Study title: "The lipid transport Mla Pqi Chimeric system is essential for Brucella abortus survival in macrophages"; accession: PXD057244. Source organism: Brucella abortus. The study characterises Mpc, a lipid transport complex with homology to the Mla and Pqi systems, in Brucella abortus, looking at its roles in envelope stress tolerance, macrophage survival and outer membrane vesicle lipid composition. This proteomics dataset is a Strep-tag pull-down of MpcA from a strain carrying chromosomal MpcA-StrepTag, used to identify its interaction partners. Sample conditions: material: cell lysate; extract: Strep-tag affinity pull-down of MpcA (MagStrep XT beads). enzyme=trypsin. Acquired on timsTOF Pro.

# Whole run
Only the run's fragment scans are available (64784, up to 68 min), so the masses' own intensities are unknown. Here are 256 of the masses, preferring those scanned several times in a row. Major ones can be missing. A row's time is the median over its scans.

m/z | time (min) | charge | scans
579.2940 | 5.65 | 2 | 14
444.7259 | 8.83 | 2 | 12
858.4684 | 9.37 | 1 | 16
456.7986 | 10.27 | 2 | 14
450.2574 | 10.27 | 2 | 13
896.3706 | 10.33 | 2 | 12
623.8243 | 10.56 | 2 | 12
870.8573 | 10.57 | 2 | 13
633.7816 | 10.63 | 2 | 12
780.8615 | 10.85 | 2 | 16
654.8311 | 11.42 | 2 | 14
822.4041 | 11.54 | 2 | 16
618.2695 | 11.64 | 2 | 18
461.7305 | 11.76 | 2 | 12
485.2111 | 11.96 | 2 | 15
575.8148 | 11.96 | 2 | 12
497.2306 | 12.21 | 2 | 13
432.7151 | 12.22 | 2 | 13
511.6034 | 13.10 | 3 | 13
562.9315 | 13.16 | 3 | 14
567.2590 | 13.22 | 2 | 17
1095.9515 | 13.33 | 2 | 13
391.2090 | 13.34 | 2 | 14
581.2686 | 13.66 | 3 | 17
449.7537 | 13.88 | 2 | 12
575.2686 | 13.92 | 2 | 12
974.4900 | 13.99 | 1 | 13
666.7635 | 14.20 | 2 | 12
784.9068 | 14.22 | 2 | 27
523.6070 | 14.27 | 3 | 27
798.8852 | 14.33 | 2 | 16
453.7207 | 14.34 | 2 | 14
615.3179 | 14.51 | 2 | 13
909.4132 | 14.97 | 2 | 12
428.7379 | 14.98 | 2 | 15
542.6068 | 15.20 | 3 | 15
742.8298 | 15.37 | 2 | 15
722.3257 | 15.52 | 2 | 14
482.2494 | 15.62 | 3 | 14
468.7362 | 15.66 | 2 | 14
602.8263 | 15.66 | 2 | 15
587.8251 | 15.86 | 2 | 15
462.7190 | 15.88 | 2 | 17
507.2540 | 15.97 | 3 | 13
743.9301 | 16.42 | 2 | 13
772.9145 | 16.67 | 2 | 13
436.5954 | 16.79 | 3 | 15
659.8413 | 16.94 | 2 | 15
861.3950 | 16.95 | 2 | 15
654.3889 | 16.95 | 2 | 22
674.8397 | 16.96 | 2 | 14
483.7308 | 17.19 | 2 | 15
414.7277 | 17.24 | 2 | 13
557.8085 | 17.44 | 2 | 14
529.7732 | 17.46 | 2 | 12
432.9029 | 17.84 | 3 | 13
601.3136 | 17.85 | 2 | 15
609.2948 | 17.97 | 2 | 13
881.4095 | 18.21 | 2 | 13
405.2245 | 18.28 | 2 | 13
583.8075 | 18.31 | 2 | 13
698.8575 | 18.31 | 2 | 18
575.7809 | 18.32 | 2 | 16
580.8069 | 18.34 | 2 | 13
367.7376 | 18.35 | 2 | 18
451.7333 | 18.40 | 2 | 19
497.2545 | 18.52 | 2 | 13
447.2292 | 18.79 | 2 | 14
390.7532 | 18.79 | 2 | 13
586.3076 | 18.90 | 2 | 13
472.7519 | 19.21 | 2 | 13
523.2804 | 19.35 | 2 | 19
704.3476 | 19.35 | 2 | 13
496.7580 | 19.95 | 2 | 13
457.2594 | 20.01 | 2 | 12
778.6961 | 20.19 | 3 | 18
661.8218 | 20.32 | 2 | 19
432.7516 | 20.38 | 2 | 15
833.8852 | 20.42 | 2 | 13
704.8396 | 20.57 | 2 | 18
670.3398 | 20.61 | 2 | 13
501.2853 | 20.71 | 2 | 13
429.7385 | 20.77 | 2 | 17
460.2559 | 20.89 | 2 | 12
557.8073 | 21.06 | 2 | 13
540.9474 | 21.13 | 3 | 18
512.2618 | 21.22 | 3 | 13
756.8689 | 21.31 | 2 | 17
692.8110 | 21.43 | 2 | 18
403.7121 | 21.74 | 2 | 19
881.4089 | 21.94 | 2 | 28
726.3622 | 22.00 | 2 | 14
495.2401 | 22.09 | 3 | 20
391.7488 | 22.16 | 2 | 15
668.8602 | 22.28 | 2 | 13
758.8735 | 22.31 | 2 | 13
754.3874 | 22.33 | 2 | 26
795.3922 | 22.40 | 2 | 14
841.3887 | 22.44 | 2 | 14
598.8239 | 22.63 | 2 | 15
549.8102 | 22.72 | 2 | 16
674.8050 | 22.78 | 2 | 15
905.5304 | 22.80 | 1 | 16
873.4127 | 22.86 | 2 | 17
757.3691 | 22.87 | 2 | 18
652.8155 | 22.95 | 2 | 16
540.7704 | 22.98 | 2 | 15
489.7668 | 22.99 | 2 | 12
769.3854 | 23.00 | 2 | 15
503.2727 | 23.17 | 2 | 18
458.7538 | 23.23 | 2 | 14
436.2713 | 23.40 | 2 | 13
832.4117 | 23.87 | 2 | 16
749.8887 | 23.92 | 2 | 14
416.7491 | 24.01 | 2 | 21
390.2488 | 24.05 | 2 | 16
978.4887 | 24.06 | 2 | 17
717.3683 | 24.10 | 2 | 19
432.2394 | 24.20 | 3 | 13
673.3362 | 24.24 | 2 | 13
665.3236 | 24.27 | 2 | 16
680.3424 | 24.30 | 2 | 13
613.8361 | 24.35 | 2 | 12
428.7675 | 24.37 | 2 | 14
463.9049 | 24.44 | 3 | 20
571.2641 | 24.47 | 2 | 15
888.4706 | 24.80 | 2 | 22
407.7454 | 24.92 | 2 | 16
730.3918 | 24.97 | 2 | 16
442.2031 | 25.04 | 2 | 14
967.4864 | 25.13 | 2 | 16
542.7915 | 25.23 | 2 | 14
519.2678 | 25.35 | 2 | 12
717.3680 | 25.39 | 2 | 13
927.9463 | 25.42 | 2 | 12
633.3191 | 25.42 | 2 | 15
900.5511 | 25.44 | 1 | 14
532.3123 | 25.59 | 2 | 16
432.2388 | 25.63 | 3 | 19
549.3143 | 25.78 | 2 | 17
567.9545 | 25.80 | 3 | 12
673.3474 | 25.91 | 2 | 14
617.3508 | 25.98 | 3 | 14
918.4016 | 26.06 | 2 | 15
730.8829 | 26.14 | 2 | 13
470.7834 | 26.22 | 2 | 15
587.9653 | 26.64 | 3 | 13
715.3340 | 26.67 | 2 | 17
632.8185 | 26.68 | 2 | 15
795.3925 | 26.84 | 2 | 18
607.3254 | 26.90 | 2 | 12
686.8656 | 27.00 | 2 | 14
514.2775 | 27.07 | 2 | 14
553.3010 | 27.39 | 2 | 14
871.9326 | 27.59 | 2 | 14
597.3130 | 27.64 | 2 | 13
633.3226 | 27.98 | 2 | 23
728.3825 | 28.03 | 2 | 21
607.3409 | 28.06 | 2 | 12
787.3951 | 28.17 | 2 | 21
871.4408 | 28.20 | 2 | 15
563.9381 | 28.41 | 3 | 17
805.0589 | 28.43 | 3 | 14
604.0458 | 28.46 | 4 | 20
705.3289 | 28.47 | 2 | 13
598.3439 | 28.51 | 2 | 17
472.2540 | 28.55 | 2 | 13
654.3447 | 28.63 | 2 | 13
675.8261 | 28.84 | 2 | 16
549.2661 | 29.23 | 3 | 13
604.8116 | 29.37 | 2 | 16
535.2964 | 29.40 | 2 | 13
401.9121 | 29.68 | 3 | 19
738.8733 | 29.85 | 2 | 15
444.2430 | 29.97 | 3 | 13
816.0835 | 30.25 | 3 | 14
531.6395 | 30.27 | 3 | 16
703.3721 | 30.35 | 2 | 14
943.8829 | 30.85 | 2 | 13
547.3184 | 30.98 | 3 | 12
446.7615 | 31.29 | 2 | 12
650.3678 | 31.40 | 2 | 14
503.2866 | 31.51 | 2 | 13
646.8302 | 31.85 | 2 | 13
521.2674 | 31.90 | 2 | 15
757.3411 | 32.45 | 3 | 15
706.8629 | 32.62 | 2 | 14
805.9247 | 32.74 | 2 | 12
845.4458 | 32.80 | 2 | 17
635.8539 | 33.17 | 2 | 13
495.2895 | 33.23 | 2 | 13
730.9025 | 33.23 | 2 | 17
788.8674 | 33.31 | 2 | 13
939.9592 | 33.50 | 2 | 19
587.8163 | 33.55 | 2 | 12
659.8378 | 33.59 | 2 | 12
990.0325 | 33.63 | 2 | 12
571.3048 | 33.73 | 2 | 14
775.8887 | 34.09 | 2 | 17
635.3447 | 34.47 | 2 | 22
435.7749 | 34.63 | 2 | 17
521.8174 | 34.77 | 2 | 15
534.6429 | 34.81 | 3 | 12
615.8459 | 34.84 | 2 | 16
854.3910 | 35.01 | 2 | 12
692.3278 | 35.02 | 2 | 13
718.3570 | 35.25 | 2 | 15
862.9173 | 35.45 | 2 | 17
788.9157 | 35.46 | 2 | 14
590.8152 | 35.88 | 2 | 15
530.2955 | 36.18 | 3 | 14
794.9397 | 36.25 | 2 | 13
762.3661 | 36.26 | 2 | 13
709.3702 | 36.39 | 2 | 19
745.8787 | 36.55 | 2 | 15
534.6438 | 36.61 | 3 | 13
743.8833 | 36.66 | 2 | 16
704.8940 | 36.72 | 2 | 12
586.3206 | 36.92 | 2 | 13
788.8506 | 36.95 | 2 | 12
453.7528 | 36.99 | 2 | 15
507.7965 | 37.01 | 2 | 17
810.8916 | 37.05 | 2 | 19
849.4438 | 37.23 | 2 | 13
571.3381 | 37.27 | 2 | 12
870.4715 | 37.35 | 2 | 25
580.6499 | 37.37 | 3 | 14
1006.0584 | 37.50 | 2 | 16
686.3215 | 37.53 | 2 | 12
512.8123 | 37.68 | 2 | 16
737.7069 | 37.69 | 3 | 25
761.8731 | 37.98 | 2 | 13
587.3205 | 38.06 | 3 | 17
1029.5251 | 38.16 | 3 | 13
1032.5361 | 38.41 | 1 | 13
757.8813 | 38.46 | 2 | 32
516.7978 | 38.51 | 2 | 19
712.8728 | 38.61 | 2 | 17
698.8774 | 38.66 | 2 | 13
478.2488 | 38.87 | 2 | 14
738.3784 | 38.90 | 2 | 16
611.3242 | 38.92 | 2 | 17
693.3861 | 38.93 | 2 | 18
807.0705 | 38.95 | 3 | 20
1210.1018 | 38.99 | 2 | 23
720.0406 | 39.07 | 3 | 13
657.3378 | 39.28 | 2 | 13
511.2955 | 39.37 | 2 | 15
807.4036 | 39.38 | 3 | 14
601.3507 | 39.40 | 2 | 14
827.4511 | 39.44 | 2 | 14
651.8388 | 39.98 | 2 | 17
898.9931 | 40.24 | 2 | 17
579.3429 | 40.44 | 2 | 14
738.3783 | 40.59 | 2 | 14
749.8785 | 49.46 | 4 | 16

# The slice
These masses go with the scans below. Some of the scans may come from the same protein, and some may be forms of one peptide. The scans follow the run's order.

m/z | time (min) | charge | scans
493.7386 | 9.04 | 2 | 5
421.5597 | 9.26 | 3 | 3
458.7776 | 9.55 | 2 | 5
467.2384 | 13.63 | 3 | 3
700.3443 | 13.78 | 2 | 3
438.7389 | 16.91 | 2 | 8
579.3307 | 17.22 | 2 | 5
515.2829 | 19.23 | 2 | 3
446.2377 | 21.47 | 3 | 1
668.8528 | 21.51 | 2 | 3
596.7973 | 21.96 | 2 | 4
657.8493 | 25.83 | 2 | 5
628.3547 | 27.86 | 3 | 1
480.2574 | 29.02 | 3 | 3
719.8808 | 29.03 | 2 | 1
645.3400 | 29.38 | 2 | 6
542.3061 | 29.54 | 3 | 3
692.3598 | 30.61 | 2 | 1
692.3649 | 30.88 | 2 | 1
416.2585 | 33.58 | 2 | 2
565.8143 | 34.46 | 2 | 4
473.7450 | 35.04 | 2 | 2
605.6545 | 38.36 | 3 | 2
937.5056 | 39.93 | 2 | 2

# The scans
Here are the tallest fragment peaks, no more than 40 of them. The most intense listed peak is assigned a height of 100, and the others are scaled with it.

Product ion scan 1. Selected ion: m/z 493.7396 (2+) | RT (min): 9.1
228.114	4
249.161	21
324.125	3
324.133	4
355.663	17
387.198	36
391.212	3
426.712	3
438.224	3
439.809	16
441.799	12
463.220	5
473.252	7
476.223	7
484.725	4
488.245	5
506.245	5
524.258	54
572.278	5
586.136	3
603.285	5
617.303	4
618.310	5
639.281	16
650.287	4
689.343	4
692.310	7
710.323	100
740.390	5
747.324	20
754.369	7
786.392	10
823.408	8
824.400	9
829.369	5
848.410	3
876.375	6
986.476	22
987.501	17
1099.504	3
What each peak is: y3 at 387.198 | y4 at 524.258 | y5 at 639.281 | y6 at 710.323 | y6^2+ at 355.663 | y7 at 823.408 | b4 at 463.220 | y4-H2O at 506.245 | y6-H2O at 692.310 | a2 at 249.161 | internal-ADH at 324.133
Suggested sequence: YIADHPDR
Probability: 0.99
Not ruled out: nothing close

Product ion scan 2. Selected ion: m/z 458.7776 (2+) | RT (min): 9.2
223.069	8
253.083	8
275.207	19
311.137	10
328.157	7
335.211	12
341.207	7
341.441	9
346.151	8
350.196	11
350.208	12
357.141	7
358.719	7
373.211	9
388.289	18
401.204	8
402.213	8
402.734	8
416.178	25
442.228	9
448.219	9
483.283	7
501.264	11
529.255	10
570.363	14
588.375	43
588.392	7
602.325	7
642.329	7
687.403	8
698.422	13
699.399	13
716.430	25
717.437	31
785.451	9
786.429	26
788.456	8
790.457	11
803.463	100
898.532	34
What each peak is: y2 at 275.207 | y3 at 388.289 | y5 at 588.375 | y6 at 716.430 | y6^2+ at 358.719 | y7 at 803.463 | y5-H2O at 570.363 | y6-H2O at 698.422 | y6-NH3 at 699.399 | y6-NH3^2+ at 350.208 | y7-H2O at 785.451 | y7-NH3 at 786.429 | internal-SQEA at 416.178 | internal-QEAI at 442.228
Suggested sequence: LSQEAIKK
Probability: 0.99
Not ruled out: nothing close

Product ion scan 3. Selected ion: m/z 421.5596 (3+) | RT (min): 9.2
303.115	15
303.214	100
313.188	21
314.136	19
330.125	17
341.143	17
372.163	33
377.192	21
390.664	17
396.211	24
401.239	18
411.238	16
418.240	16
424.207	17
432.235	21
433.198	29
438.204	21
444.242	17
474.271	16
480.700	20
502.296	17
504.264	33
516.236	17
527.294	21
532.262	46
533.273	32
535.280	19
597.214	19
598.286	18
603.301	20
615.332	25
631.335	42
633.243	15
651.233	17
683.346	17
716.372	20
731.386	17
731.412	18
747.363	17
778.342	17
What each peak is: y2 at 303.214 | y3 at 418.240 | y6 at 731.412 | b4 at 433.198 | b5 at 532.262 | b6 at 631.335
Suggested sequence: HHTGVVDVDKR
Probability: 0.90
Not ruled out: nothing close

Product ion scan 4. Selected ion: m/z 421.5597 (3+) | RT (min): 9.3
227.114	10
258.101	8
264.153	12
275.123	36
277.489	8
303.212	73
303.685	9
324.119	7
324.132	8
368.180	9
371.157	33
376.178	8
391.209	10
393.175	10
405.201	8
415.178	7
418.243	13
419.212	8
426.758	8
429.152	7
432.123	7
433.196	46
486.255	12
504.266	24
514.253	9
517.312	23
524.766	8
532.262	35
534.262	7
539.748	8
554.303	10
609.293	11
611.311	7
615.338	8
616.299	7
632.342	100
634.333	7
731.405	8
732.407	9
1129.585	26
The same precursor as scan 3 and at about the same time. Shared peaks include scan 3's b4, b5, y2, y3 and y6.
What each peak is: y2 at 303.212 | y3 at 418.243 | y4 at 517.312 | y5 at 632.342 | y6 at 731.405 | b2 at 275.123 | b3 at 376.178 | b4 at 433.196 | b5 at 532.262 | y9-NH3^2+ at 486.255 | y10-H2O^2+ at 554.303 | b4-H2O at 415.178 | b5-H2O at 514.253 | a4 at 405.201
Suggested sequence: HHTGVVDVDKR
Probability: 0.99
Not ruled out: nothing close

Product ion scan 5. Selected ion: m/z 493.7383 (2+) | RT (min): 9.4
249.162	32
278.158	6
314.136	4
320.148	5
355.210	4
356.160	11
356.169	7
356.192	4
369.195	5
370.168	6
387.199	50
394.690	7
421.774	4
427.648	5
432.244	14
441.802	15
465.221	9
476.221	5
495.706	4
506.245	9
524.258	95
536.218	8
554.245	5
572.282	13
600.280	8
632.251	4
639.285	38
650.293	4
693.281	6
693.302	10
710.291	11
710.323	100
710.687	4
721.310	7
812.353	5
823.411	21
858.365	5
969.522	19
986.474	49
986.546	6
Same precursor as scan 1 and at about the same time. Shared peaks include that scan's y3, y4, y5, y6 and y7.
What each peak is: y3 at 387.199 | y4 at 524.258 | y5 at 639.285 | y5^2+ at 320.148 | y6 at 710.323 | y7 at 823.411 | b5 at 600.280 | b7 at 812.353 | y3-NH3 at 370.168 | y4-H2O at 506.245 | y6-NH3 at 693.302 | a2 at 249.162 | a5 at 572.282 | p at 986.474
Suggested sequence: YIADHPDR
Probability: 0.99
Not ruled out: nothing close

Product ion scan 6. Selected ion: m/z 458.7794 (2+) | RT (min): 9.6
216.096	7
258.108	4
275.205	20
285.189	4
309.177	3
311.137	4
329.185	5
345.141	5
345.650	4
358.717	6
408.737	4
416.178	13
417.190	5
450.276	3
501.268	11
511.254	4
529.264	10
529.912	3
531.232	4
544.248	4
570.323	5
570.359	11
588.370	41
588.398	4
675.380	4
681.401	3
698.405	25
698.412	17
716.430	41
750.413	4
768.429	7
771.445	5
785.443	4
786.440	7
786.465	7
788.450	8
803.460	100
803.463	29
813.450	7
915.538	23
Same precursor as scan 2 and at about the same time. The peaks in common include that scan's y2, y5, y6, y6^2+ and y7.
What each peak is: y2 at 275.205 | y5 at 588.370 | y6 at 716.430 | y6^2+ at 358.717 | y7 at 803.463 | b3 at 329.185 | b5 at 529.264 | y5-H2O at 570.359 | y6-H2O at 698.412 | y7-H2O at 785.443 | y7-NH3 at 786.440 | b5-H2O at 511.254 | a5 at 501.268 | internal-SQ at 216.096 | internal-QE at 258.108 | internal-SQE at 345.141 | internal-SQEA at 416.178
Suggested sequence: LSQEAIKK
Probability: 0.99
Not ruled out: nothing close

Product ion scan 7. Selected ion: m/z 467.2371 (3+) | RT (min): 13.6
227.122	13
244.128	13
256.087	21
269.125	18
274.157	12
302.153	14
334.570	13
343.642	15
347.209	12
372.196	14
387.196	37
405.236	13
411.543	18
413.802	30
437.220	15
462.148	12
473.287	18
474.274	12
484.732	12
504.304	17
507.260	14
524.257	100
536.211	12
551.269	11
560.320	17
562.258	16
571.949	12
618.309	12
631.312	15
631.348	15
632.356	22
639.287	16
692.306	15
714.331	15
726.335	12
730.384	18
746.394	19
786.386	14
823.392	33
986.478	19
Against scan 1, this peptide measures about 413.22 Da heavier. Recurring here: that scan's y3, y4, y5 and y7.
What each peak is: y3 at 387.196 | y4 at 524.257 | y5 at 639.287 | y7 at 823.392 | y8 at 986.478 | y9^3+ at 372.196 | b9^2+ at 507.260 | y6-H2O at 692.306 | y8-H2O^2+ at 484.732
Suggested sequence: AVDKYIADHPDR
Probability: 0.90
Not ruled out: nothing close

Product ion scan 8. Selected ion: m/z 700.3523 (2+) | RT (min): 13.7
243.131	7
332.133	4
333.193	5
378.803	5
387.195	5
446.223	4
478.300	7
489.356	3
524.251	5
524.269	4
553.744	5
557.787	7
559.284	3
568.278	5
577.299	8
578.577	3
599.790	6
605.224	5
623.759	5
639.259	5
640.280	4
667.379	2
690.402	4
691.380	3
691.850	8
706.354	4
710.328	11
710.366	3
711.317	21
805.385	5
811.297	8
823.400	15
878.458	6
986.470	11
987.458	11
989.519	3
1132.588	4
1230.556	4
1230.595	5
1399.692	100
The same neutral mass as scan 7, at another charge and at about the same time. Recurring here: scan 7's y3, y4, y7 and y8.
What each peak is: y3 at 387.195 | y4 at 524.251 | y6 at 710.328 | y7 at 823.400 | y8 at 986.470 | y9^2+ at 557.787 | b5 at 577.299 | y7-H2O at 805.385 | b5-H2O at 559.284 | p-NH3^2+ at 691.850 | p at 1399.692
Suggested sequence: AVDKYIADHPDR
Probability: 0.99
Not ruled out: nothing close

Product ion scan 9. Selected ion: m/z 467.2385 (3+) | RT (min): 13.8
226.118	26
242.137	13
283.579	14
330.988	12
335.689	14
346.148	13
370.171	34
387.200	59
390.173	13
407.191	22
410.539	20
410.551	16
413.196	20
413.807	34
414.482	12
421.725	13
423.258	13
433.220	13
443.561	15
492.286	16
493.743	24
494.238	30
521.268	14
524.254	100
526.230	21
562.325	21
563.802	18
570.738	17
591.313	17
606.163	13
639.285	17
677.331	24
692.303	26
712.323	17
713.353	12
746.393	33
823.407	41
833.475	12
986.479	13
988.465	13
The same neutral mass as scan 8, at another charge and at about the same time. Recurring here: scan 8's y3, y4, y7 and y8.
What each peak is: y3 at 387.200 | y4 at 524.254 | y5 at 639.285 | y7 at 823.407 | y8 at 986.479 | y8^2+ at 493.743 | y10^3+ at 410.539 | y11^3+ at 443.561 | y3-NH3 at 370.171 | y6-H2O at 692.303 | internal-DKY at 407.191
Suggested sequence: AVDKYIADHPDR
Probability: 0.90
Not ruled out: nothing close

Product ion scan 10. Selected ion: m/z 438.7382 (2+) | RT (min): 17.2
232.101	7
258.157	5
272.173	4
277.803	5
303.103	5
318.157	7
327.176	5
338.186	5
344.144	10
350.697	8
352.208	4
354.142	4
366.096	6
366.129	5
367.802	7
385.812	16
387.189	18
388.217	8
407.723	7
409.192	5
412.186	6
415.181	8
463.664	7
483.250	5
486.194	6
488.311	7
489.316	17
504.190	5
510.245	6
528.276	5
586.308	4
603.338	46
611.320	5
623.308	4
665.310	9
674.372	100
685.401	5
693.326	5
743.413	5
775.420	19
What each peak is: no ion series assigned
Suggested sequence: none found

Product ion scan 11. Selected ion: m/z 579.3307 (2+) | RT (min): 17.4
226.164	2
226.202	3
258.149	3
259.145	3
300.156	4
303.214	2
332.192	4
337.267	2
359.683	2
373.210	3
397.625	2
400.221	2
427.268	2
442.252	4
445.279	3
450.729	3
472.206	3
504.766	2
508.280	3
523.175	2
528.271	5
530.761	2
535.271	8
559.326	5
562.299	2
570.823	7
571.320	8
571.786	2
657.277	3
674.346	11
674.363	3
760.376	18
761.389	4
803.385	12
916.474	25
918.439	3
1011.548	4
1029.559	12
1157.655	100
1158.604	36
What each peak is: y3 at 332.192 | y4 at 445.279 | y5 at 559.326 | y6 at 674.346 | y7 at 803.385 | y8 at 916.474 | y9 at 1029.559 | b8^2+ at 442.252 | b9 at 1011.548 | y2-NH3 at 258.149 | y4-H2O at 427.268 | p-NH3^2+ at 570.823 | p at 1157.655 | internal-IEDN at 472.206 | p-NH3^2+ isotope at 571.320
Suggested sequence: KLIEDNLGQK
Probability: 0.99
Not ruled out: nothing close

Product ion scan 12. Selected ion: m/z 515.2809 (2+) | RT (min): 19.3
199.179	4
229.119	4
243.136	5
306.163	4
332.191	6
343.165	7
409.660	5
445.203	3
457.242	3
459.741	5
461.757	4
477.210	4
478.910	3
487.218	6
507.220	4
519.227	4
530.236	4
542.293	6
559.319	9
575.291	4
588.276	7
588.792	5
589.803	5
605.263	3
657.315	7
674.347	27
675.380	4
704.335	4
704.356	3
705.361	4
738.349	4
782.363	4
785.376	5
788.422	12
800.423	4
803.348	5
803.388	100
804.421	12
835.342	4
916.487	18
Relative to scan 11, the neutral mass is about 128.10 Da lighter. Recurring here: that scan's y3, y5, y6 and y7.
What each peak is: y3 at 332.191 | y5 at 559.319 | y6 at 674.347 | y7 at 803.388 | y5-NH3 at 542.293 | y6-NH3 at 657.315 | y7-H2O at 785.376 | a2 at 199.179
Suggested sequence: LIEDNLGQK
Probability: 0.99
Not ruled out: nothing close

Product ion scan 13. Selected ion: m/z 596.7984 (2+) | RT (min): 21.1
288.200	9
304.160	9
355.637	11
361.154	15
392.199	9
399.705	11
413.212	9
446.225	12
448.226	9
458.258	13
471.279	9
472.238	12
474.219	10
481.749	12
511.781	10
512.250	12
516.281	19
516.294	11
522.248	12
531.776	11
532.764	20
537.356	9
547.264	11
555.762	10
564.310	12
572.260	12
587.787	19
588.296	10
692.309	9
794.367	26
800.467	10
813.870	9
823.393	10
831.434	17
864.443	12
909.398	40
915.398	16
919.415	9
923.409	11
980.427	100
What each peak is: y7 at 794.367 | y8 at 909.398 | y9 at 980.427 | y10^2+ at 547.264 | p-H2O^2+ at 587.787
Suggested sequence: VIADGAQEFDK
Probability: 0.85
Not ruled out: nothing close

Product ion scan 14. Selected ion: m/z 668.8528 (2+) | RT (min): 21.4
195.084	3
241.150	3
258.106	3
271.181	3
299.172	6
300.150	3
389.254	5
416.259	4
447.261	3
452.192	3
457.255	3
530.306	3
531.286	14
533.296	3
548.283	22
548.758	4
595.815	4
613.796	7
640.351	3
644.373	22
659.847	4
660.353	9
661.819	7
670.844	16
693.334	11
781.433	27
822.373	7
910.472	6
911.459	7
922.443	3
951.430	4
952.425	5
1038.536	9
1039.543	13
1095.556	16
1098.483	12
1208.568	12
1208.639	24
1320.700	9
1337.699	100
What each peak is: y4 at 416.259 | y5 at 531.286 | y6 at 644.373 | y7 at 781.433 | y8 at 910.472 | y10 at 1038.536 | y11 at 1095.556 | y11^2+ at 548.283 | y12 at 1208.639 | y13^2+ at 640.351 | b4 at 299.172 | b8 at 693.334 | y12-H2O^2+ at 595.815 | p-H2O^2+ at 659.847
Suggested sequence: GALGGAEHIDAVAR
Probability: 0.99
Not ruled out: nothing close

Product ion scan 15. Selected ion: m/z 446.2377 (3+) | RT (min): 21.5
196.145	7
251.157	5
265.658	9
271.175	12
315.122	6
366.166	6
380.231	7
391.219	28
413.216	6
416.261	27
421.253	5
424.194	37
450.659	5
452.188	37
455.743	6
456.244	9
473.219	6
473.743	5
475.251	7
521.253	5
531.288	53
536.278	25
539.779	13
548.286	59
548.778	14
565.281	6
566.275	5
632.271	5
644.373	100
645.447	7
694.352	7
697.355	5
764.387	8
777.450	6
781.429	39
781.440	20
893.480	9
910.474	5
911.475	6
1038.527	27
The same neutral mass as scan 14, in a different charge state and at about the same time. The peaks in common include that scan's y4, y5, y6, y7, y8, y10 and y11^2+.
What each peak is: y4 at 416.261 | y5 at 531.288 | y6 at 644.373 | y7 at 781.429 | y7^2+ at 391.219 | y8 at 910.474 | y8^2+ at 455.743 | y10 at 1038.527 | y11^2+ at 548.286
Suggested sequence: GALGGAEHIDAVAR
Probability: 0.99
Not ruled out: nothing close

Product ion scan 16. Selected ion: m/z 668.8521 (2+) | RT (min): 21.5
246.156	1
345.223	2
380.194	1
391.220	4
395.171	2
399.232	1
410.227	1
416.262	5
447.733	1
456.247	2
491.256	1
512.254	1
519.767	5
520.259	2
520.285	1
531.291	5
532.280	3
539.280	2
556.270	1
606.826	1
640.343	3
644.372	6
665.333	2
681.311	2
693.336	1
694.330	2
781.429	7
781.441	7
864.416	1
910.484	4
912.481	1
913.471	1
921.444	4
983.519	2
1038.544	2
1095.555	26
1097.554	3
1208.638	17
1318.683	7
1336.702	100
The same precursor as scan 14 and at about the same time. The peaks in common include scan 14's y5, y6, y7, y8, y10, y11, y12 and y13^2+.
What each peak is: y2 at 246.156 | y3 at 345.223 | y4 at 416.262 | y5 at 531.291 | y6 at 644.372 | y7 at 781.429 | y7^2+ at 391.220 | y8 at 910.484 | y9^2+ at 491.256 | y10 at 1038.544 | y10^2+ at 519.767 | y11 at 1095.555 | y12 at 1208.638 | y13^2+ at 640.343 | b7 at 556.270 | b8 at 693.336 | b10 at 921.444 | y4-NH3 at 399.232 | y11-H2O^2+ at 539.280 | a8 at 665.333 | p at 1336.702 | internal-EHI at 380.194 | internal-GAEH at 395.171
Suggested sequence: GALGGAEHIDAVAR
Probability: 0.99
Not ruled out: nothing close

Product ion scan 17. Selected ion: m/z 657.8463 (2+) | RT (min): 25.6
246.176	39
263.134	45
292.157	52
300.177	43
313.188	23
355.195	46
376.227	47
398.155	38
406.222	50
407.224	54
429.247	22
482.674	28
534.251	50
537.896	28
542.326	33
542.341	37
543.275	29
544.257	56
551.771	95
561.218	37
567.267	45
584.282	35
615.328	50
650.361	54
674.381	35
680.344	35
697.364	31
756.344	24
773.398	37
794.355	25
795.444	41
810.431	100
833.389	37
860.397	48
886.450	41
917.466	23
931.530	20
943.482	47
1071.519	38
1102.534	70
What each peak is: y4 at 429.247 | y5 at 542.326 | y7 at 810.431 | y9 at 1102.534 | y9^2+ at 551.771 | b3 at 376.227 | b7 at 886.450 | b8 at 943.482 | b9 at 1071.519 | y3-NH3 at 355.195
Suggested sequence: LVYEHMLGQPK
Probability: 0.99
Not ruled out: nothing close

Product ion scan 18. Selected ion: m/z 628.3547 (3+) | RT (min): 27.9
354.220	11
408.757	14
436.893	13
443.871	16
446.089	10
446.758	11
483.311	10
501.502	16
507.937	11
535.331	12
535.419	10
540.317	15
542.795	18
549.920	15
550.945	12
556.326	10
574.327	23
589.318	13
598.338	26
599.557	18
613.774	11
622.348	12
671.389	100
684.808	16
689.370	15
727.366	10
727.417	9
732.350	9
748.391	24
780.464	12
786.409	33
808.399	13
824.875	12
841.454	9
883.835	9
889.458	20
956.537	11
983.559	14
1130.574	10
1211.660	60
What each peak is: y6 at 574.327 | y7 at 671.389 | y8 at 786.409 | y11^2+ at 542.795 | b9 at 983.559 | b11 at 1211.660 | y6-H2O at 556.326 | b7-H2O at 780.464 | b10-NH3^2+ at 540.317 | p-NH3^3+ at 622.348
Suggested sequence: EKLKGEIQGIDPGAGLTR at M+1
Probability: 0.90
Not ruled out: nothing close

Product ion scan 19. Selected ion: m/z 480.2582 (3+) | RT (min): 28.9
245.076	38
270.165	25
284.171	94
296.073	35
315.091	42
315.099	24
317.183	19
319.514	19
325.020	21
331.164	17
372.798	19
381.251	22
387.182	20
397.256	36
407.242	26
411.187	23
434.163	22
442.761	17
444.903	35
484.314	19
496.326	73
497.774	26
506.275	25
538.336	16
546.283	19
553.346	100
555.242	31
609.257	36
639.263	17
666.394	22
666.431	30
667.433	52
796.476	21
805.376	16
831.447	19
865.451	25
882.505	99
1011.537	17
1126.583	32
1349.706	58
What each peak is: y2 at 284.171 | y3 at 397.256 | y4 at 496.326 | y5 at 553.346 | y6 at 666.431 | y8 at 882.505 | y9 at 1011.537 | y9^2+ at 506.275 | y10 at 1126.583 | y12-H2O at 1349.706 | b4-NH3 at 411.187 | internal-DE at 245.076 | internal-GVLH at 407.242
Suggested sequence: AQLDESELGVLHK
Probability: 0.99
Not ruled out: nothing close

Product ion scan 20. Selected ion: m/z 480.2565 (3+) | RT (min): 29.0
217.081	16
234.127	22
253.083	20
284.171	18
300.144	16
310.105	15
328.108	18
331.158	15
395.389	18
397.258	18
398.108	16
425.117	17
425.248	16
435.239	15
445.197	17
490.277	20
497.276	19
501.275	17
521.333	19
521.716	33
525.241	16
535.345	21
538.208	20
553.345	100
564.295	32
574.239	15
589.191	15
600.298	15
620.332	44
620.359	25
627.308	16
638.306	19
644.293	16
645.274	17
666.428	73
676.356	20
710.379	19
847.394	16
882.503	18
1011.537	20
Same precursor as scan 19 and at about the same time. Recurring here: scan 19's y2, y3, y5, y6, y8 and y9.
What each peak is: y2 at 284.171 | y3 at 397.258 | y5 at 553.345 | y6 at 666.428 | y8 at 882.503 | y9 at 1011.537 | y11^2+ at 620.332 | b6 at 644.293 | y9-H2O^2+ at 497.276
Suggested sequence: AQLDESELGVLHK
Probability: 0.99
Not ruled out: nothing close

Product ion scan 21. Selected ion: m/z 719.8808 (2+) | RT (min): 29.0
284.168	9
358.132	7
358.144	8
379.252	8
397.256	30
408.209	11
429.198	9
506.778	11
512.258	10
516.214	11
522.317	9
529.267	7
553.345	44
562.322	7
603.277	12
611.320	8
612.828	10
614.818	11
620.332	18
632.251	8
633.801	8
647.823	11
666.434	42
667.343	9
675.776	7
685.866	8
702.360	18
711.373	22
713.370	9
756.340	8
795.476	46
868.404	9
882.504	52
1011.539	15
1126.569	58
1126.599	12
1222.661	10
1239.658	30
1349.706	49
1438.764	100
The same neutral mass as scan 20, at another charge and at about the same time. The peaks in common include that scan's y2, y3, y5, y6, y8, y9 and y11^2+.
What each peak is: y2 at 284.168 | y3 at 397.256 | y5 at 553.345 | y6 at 666.434 | y7 at 795.476 | y8 at 882.504 | y9 at 1011.539 | y10 at 1126.569 | y11 at 1239.658 | y11^2+ at 620.332 | y11-H2O^2+ at 611.320 | y12-H2O at 1349.706 | b8-H2O at 868.404 | p-NH3^2+ at 711.373
Suggested sequence: AQLDESELGVLHK
Probability: 0.99
Not ruled out: nothing close

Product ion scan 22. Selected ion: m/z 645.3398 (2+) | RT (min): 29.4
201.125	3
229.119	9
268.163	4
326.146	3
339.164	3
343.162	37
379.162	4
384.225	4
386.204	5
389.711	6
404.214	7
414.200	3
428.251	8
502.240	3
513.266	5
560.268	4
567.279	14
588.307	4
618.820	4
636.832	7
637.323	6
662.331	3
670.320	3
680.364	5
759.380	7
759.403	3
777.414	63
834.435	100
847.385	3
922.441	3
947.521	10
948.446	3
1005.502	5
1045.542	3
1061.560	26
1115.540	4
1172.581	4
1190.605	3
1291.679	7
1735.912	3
What each peak is: y4 at 404.214 | y5 at 567.279 | y6 at 680.364 | y7 at 777.414 | y8 at 834.435 | y9 at 947.521 | y10 at 1061.560 | y11 at 1190.605 | b2 at 229.119 | b3 at 343.162 | b5 at 513.266 | y4-H2O at 386.204 | y7-H2O at 759.403 | a2 at 201.125 | p-NH3^2+ at 636.832 | internal-ENLG at 414.200 | internal-PLYEG at 560.268
Suggested sequence: VENLGPLYEGAK
Probability: 0.99
Not ruled out: nothing close

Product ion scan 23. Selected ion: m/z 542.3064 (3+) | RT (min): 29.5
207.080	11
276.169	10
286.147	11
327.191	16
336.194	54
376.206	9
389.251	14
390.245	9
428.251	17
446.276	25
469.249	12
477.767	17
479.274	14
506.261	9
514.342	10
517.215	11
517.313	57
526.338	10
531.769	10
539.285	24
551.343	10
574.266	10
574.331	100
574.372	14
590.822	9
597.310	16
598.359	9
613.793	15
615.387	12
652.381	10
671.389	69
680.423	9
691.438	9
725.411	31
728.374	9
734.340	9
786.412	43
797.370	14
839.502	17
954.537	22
What each peak is: y2 at 276.169 | y3 at 389.251 | y4 at 446.276 | y5 at 517.313 | y6 at 574.331 | y7 at 671.389 | y7^2+ at 336.194 | y8 at 786.412 | b4 at 428.251 | b8 at 839.502 | b9 at 954.537 | b9^2+ at 477.767 | y7-H2O^2+ at 327.191 | y12-NH3^2+ at 590.822 | b9-NH3^2+ at 469.249
Suggested sequence: LKGEIQGIDPGAGLTR
Probability: 0.99
Not ruled out: nothing close

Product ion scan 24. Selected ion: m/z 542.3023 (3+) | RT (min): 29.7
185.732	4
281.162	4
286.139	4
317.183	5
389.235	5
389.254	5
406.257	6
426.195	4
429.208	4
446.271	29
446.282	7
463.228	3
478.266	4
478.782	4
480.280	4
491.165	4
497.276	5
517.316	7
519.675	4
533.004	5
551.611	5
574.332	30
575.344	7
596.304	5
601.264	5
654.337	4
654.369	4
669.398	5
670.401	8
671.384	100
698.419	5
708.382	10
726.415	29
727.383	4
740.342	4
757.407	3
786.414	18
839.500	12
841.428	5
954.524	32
Same precursor as scan 23 and at about the same time. The peaks in common include that scan's b8, b9, y3, y4, y5, y6, y7 and y8.
What each peak is: y3 at 389.254 | y4 at 446.271 | y5 at 517.316 | y6 at 574.332 | y7 at 671.384 | y8 at 786.414 | b6 at 669.398 | b7 at 726.415 | b8 at 839.500 | b9 at 954.524 | y7-NH3 at 654.369 | a7 at 698.419 | internal-GID at 286.139 | internal-PGAGLT at 497.276
Suggested sequence: LKGEIQGIDPGAGLTR
Probability: 0.90
Not ruled out: nothing close

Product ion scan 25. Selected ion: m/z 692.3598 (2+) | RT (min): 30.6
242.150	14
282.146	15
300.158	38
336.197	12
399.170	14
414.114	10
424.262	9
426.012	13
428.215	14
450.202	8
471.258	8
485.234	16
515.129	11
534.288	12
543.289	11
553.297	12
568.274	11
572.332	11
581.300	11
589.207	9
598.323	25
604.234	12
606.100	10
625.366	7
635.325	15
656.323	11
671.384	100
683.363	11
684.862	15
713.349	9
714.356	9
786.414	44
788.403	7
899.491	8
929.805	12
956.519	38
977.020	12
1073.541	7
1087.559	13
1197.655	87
Against scan 24, this peptide measures about 241.18 Da lighter. Recurring here: scan 24's y7 and y8. Shifted by that mass: scan 24's b6 to 428.215 (b4 here), b7 to 485.234 (b5 here), b8 to 598.323 (b6 here), b9 to 713.349 (b7 here).
What each peak is: y7 at 671.384 | y7^2+ at 336.197 | y8 at 786.414 | y9 at 899.491 | y10 at 956.519 | y12 at 1197.655 | b3 at 300.158 | b4 at 428.215 | b5 at 485.234 | b6 at 598.323 | b7 at 713.349 | y11-NH3^2+ at 534.288 | b3-H2O at 282.146 | b6-NH3 at 581.300 | p-H2O^2+ at 683.363 | internal-IQ at 242.150
Suggested sequence: GEIQGIDPGAGLTR
Probability: 0.90
Not ruled out: nothing close

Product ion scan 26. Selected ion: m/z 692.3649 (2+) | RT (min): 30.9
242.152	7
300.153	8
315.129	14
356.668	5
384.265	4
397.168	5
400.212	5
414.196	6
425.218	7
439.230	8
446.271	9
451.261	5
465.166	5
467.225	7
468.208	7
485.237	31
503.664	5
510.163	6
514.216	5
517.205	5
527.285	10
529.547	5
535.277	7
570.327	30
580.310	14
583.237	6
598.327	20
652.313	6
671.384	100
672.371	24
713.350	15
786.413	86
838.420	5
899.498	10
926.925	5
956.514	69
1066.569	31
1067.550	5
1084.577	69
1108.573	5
Same precursor as scan 25 and at about the same time. Recurring here: scan 25's b3, b5, b6, b7, y7, y8, y9 and y10.
What each peak is: y4 at 446.271 | y7 at 671.384 | y8 at 786.413 | y9 at 899.498 | y10 at 956.514 | y11 at 1084.577 | b3 at 300.153 | b5 at 485.237 | b6 at 598.327 | b7 at 713.350 | b12 at 1108.573 | y11-H2O at 1066.569 | y11-NH3 at 1067.550 | b5-H2O at 467.225 | b5-NH3 at 468.208 | b6-H2O at 580.310 | a6 at 570.327 | internal-IQ at 242.152
Suggested sequence: GEIQGIDPGAGLTR
Probability: 0.99
Not ruled out: nothing close

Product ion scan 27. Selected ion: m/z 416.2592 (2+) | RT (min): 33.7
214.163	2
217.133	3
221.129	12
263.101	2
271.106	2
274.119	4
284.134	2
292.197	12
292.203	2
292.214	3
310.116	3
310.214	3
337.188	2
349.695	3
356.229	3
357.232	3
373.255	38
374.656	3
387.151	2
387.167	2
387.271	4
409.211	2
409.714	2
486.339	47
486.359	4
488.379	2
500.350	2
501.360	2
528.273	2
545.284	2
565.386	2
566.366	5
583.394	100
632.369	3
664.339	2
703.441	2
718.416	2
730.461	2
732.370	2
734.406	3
What each peak is: y3 at 373.255 | y4 at 486.339 | y5 at 583.394 | y5^2+ at 292.197 | y6 at 730.461 | y3-NH3 at 356.229 | y5-NH3 at 566.366 | a2 at 221.129 | internal-PIV at 310.214
Suggested sequence: TFPIVVR
Probability: 0.98
Not ruled out: nothing close

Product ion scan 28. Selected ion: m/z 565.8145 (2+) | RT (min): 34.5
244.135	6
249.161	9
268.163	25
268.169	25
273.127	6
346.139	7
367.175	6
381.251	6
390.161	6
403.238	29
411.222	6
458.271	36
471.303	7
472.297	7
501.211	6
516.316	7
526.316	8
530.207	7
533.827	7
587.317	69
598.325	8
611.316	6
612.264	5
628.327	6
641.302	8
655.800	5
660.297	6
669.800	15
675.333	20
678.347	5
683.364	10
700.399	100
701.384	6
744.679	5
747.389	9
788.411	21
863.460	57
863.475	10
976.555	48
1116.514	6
What each peak is: y4 at 458.271 | y5 at 587.317 | y6 at 700.399 | y7 at 863.460 | y8 at 976.555 | b3 at 268.163 | y6-NH3 at 683.364
Suggested sequence: GPLYLEVSPR
Probability: 0.99
Not ruled out: nothing close

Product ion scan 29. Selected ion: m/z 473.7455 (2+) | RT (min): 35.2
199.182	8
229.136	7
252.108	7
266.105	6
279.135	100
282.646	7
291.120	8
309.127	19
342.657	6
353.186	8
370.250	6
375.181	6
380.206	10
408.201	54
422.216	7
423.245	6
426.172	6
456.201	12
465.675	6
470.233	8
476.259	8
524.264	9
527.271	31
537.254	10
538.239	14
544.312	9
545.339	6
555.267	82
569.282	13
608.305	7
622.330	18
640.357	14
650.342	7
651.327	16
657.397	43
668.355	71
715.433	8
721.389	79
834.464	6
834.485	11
What each peak is: no ion series assigned
Suggested sequence: no peptide assigned

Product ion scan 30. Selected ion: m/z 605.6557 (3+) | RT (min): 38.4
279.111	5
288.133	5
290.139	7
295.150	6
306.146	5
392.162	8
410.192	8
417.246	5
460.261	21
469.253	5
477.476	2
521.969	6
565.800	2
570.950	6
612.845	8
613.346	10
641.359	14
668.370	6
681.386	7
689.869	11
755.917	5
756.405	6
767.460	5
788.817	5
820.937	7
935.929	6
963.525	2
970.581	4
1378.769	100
What each peak is: y3 at 417.246 | y11^2+ at 612.845 | y12^2+ at 641.359 | y13 at 1378.769 | b3 at 306.146 | b15^2+ at 756.405 | b16^2+ at 820.937 | y13-NH3^2+ at 681.386 | b3-H2O at 288.133 | y11^2+ isotope at 613.346
Suggested sequence: ASFMPGPGTPVIDKLER
Probability: 0.90
Not ruled out: nothing close

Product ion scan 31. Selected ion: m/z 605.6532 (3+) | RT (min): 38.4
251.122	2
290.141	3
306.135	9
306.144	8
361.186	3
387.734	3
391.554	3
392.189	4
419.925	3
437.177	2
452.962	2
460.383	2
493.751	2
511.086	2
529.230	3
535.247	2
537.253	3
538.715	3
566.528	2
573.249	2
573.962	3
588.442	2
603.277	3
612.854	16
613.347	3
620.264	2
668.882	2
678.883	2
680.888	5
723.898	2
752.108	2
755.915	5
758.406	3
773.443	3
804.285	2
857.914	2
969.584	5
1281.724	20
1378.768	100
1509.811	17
The same precursor as scan 30 and at about the same time. Recurring here: that scan's b3, y11^2+ and y13.
What each peak is: y6 at 773.443 | y8 at 969.584 | y11^2+ at 612.854 | y12 at 1281.724 | y13 at 1378.768 | y14 at 1509.811 | b3 at 306.144 | b4 at 437.177 | y13-H2O^2+ at 680.888 | b6-H2O at 573.249
Suggested sequence: ASFMPGPGTPVIDKLER
Probability: 0.90
Not ruled out: nothing close

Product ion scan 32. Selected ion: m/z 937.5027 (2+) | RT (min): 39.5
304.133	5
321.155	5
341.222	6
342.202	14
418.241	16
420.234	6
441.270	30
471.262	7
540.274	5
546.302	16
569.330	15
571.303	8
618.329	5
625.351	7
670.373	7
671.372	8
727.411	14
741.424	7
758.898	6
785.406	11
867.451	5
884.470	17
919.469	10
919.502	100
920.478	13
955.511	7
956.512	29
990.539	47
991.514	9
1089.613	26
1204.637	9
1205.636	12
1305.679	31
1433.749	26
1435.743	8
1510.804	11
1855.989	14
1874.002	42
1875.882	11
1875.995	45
What each peak is: y4 at 418.241 | y5 at 546.302 | y8 at 919.502 | y9 at 990.539 | y10 at 1089.613 | y11 at 1204.637 | y12 at 1305.679 | y13 at 1433.749 | b3 at 342.202 | b4 at 441.270 | b5 at 569.330 | b6 at 670.373 | b7 at 785.406 | b8 at 884.470 | b9 at 955.511 | b8-NH3 at 867.451 | p at 1874.002 | internal-LVQ at 341.222 | y11 isotope at 1205.636
Suggested sequence: VELVQTDVAPLYQGVSR
Probability: 0.99
Not ruled out: nothing close

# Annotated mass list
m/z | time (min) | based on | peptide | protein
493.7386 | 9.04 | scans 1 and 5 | YIADHPDR | Glycine betaine/L-proline ABC transporter, periplasmic glycine betaine-binding protein, hypothetical (Q578M1)
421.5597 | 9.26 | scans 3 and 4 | HHTGVVDVDKR | Uncharacterized protein (Q57F52)
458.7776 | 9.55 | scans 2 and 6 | LSQEAIKK | Glycine betaine/L-proline ABC transporter, periplasmic glycine betaine-binding protein, hypothetical (Q578M1)
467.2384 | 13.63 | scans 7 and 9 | AVDKYIADHPDR | Glycine betaine/L-proline ABC transporter, periplasmic glycine betaine-binding protein, hypothetical (Q578M1)
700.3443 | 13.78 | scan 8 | AVDKYIADHPDR | Glycine betaine/L-proline ABC transporter, periplasmic glycine betaine-binding protein, hypothetical (Q578M1)
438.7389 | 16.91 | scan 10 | not assigned | -
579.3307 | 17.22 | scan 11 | KLIEDNLGQK | Glycine betaine/L-proline ABC transporter, periplasmic glycine betaine-binding protein, hypothetical (Q578M1)
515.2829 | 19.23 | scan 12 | LIEDNLGQK | Glycine betaine/L-proline ABC transporter, periplasmic glycine betaine-binding protein, hypothetical (Q578M1)
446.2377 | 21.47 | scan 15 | GALGGAEHIDAVAR | Glycine betaine/L-proline ABC transporter, periplasmic glycine betaine-binding protein, hypothetical (Q578M1)
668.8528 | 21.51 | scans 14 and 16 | GALGGAEHIDAVAR | Glycine betaine/L-proline ABC transporter, periplasmic glycine betaine-binding protein, hypothetical (Q578M1)
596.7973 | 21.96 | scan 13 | VIADGAQEFDK | Uncharacterized protein (Q57F52)
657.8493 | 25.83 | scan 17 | LVYEHMLGQPK | Uncharacterized protein (Q57F52)
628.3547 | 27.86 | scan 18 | EKLKGEIQGIDPGAGLTR at M+1 | Glycine betaine/L-proline ABC transporter, periplasmic glycine betaine-binding protein, hypothetical (Q578M1)
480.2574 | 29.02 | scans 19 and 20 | AQLDESELGVLHK | Uncharacterized protein (Q57F52)
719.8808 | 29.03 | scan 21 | AQLDESELGVLHK | Uncharacterized protein (Q57F52)
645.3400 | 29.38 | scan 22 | VENLGPLYEGAK | Glycine betaine/L-proline ABC transporter, periplasmic glycine betaine-binding protein, hypothetical (Q578M1)
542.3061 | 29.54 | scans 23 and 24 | LKGEIQGIDPGAGLTR | Glycine betaine/L-proline ABC transporter, periplasmic glycine betaine-binding protein, hypothetical (Q578M1)
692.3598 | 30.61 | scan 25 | GEIQGIDPGAGLTR | Glycine betaine/L-proline ABC transporter, periplasmic glycine betaine-binding protein, hypothetical (Q578M1)
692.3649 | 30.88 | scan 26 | GEIQGIDPGAGLTR | Glycine betaine/L-proline ABC transporter, periplasmic glycine betaine-binding protein, hypothetical (Q578M1)
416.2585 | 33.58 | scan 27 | TFPIVVR | Uncharacterized protein (Q57F52)
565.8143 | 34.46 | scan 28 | GPLYLEVSPR | Uncharacterized protein (Q57F52)
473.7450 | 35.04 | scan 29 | not assigned | -
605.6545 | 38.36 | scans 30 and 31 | ASFMPGPGTPVIDKLER | Uncharacterized protein (Q57F52)
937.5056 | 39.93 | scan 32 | VELVQTDVAPLYQGVSR | Glycine betaine/L-proline ABC transporter, periplasmic glycine betaine-binding protein, hypothetical (Q578M1)

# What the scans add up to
- Scans 1, 2, 5, 6, 7, 8, 9, 11, 12, 14, 15, 16, 18, 22, 23, 24, 25, 26 and 32: 11 peptides of Glycine betaine/L-proline ABC transporter, periplasmic glycine betaine-binding protein, hypothetical (BruAb2_0494, Q578M1). These scans cover residues 50-76, 102-113, 140-165, 218-231 and 270-281 of its 288 residues.
- Scans 3, 4, 13, 17, 19, 20, 21, 27, 28, 30 and 31: 7 peptides of Uncharacterized protein (BruAb1_0332, Q57F52). These scans cover residues 52-68, 121-131, 138-154, 169-181, 218-228 and 330-340 of its 363 residues.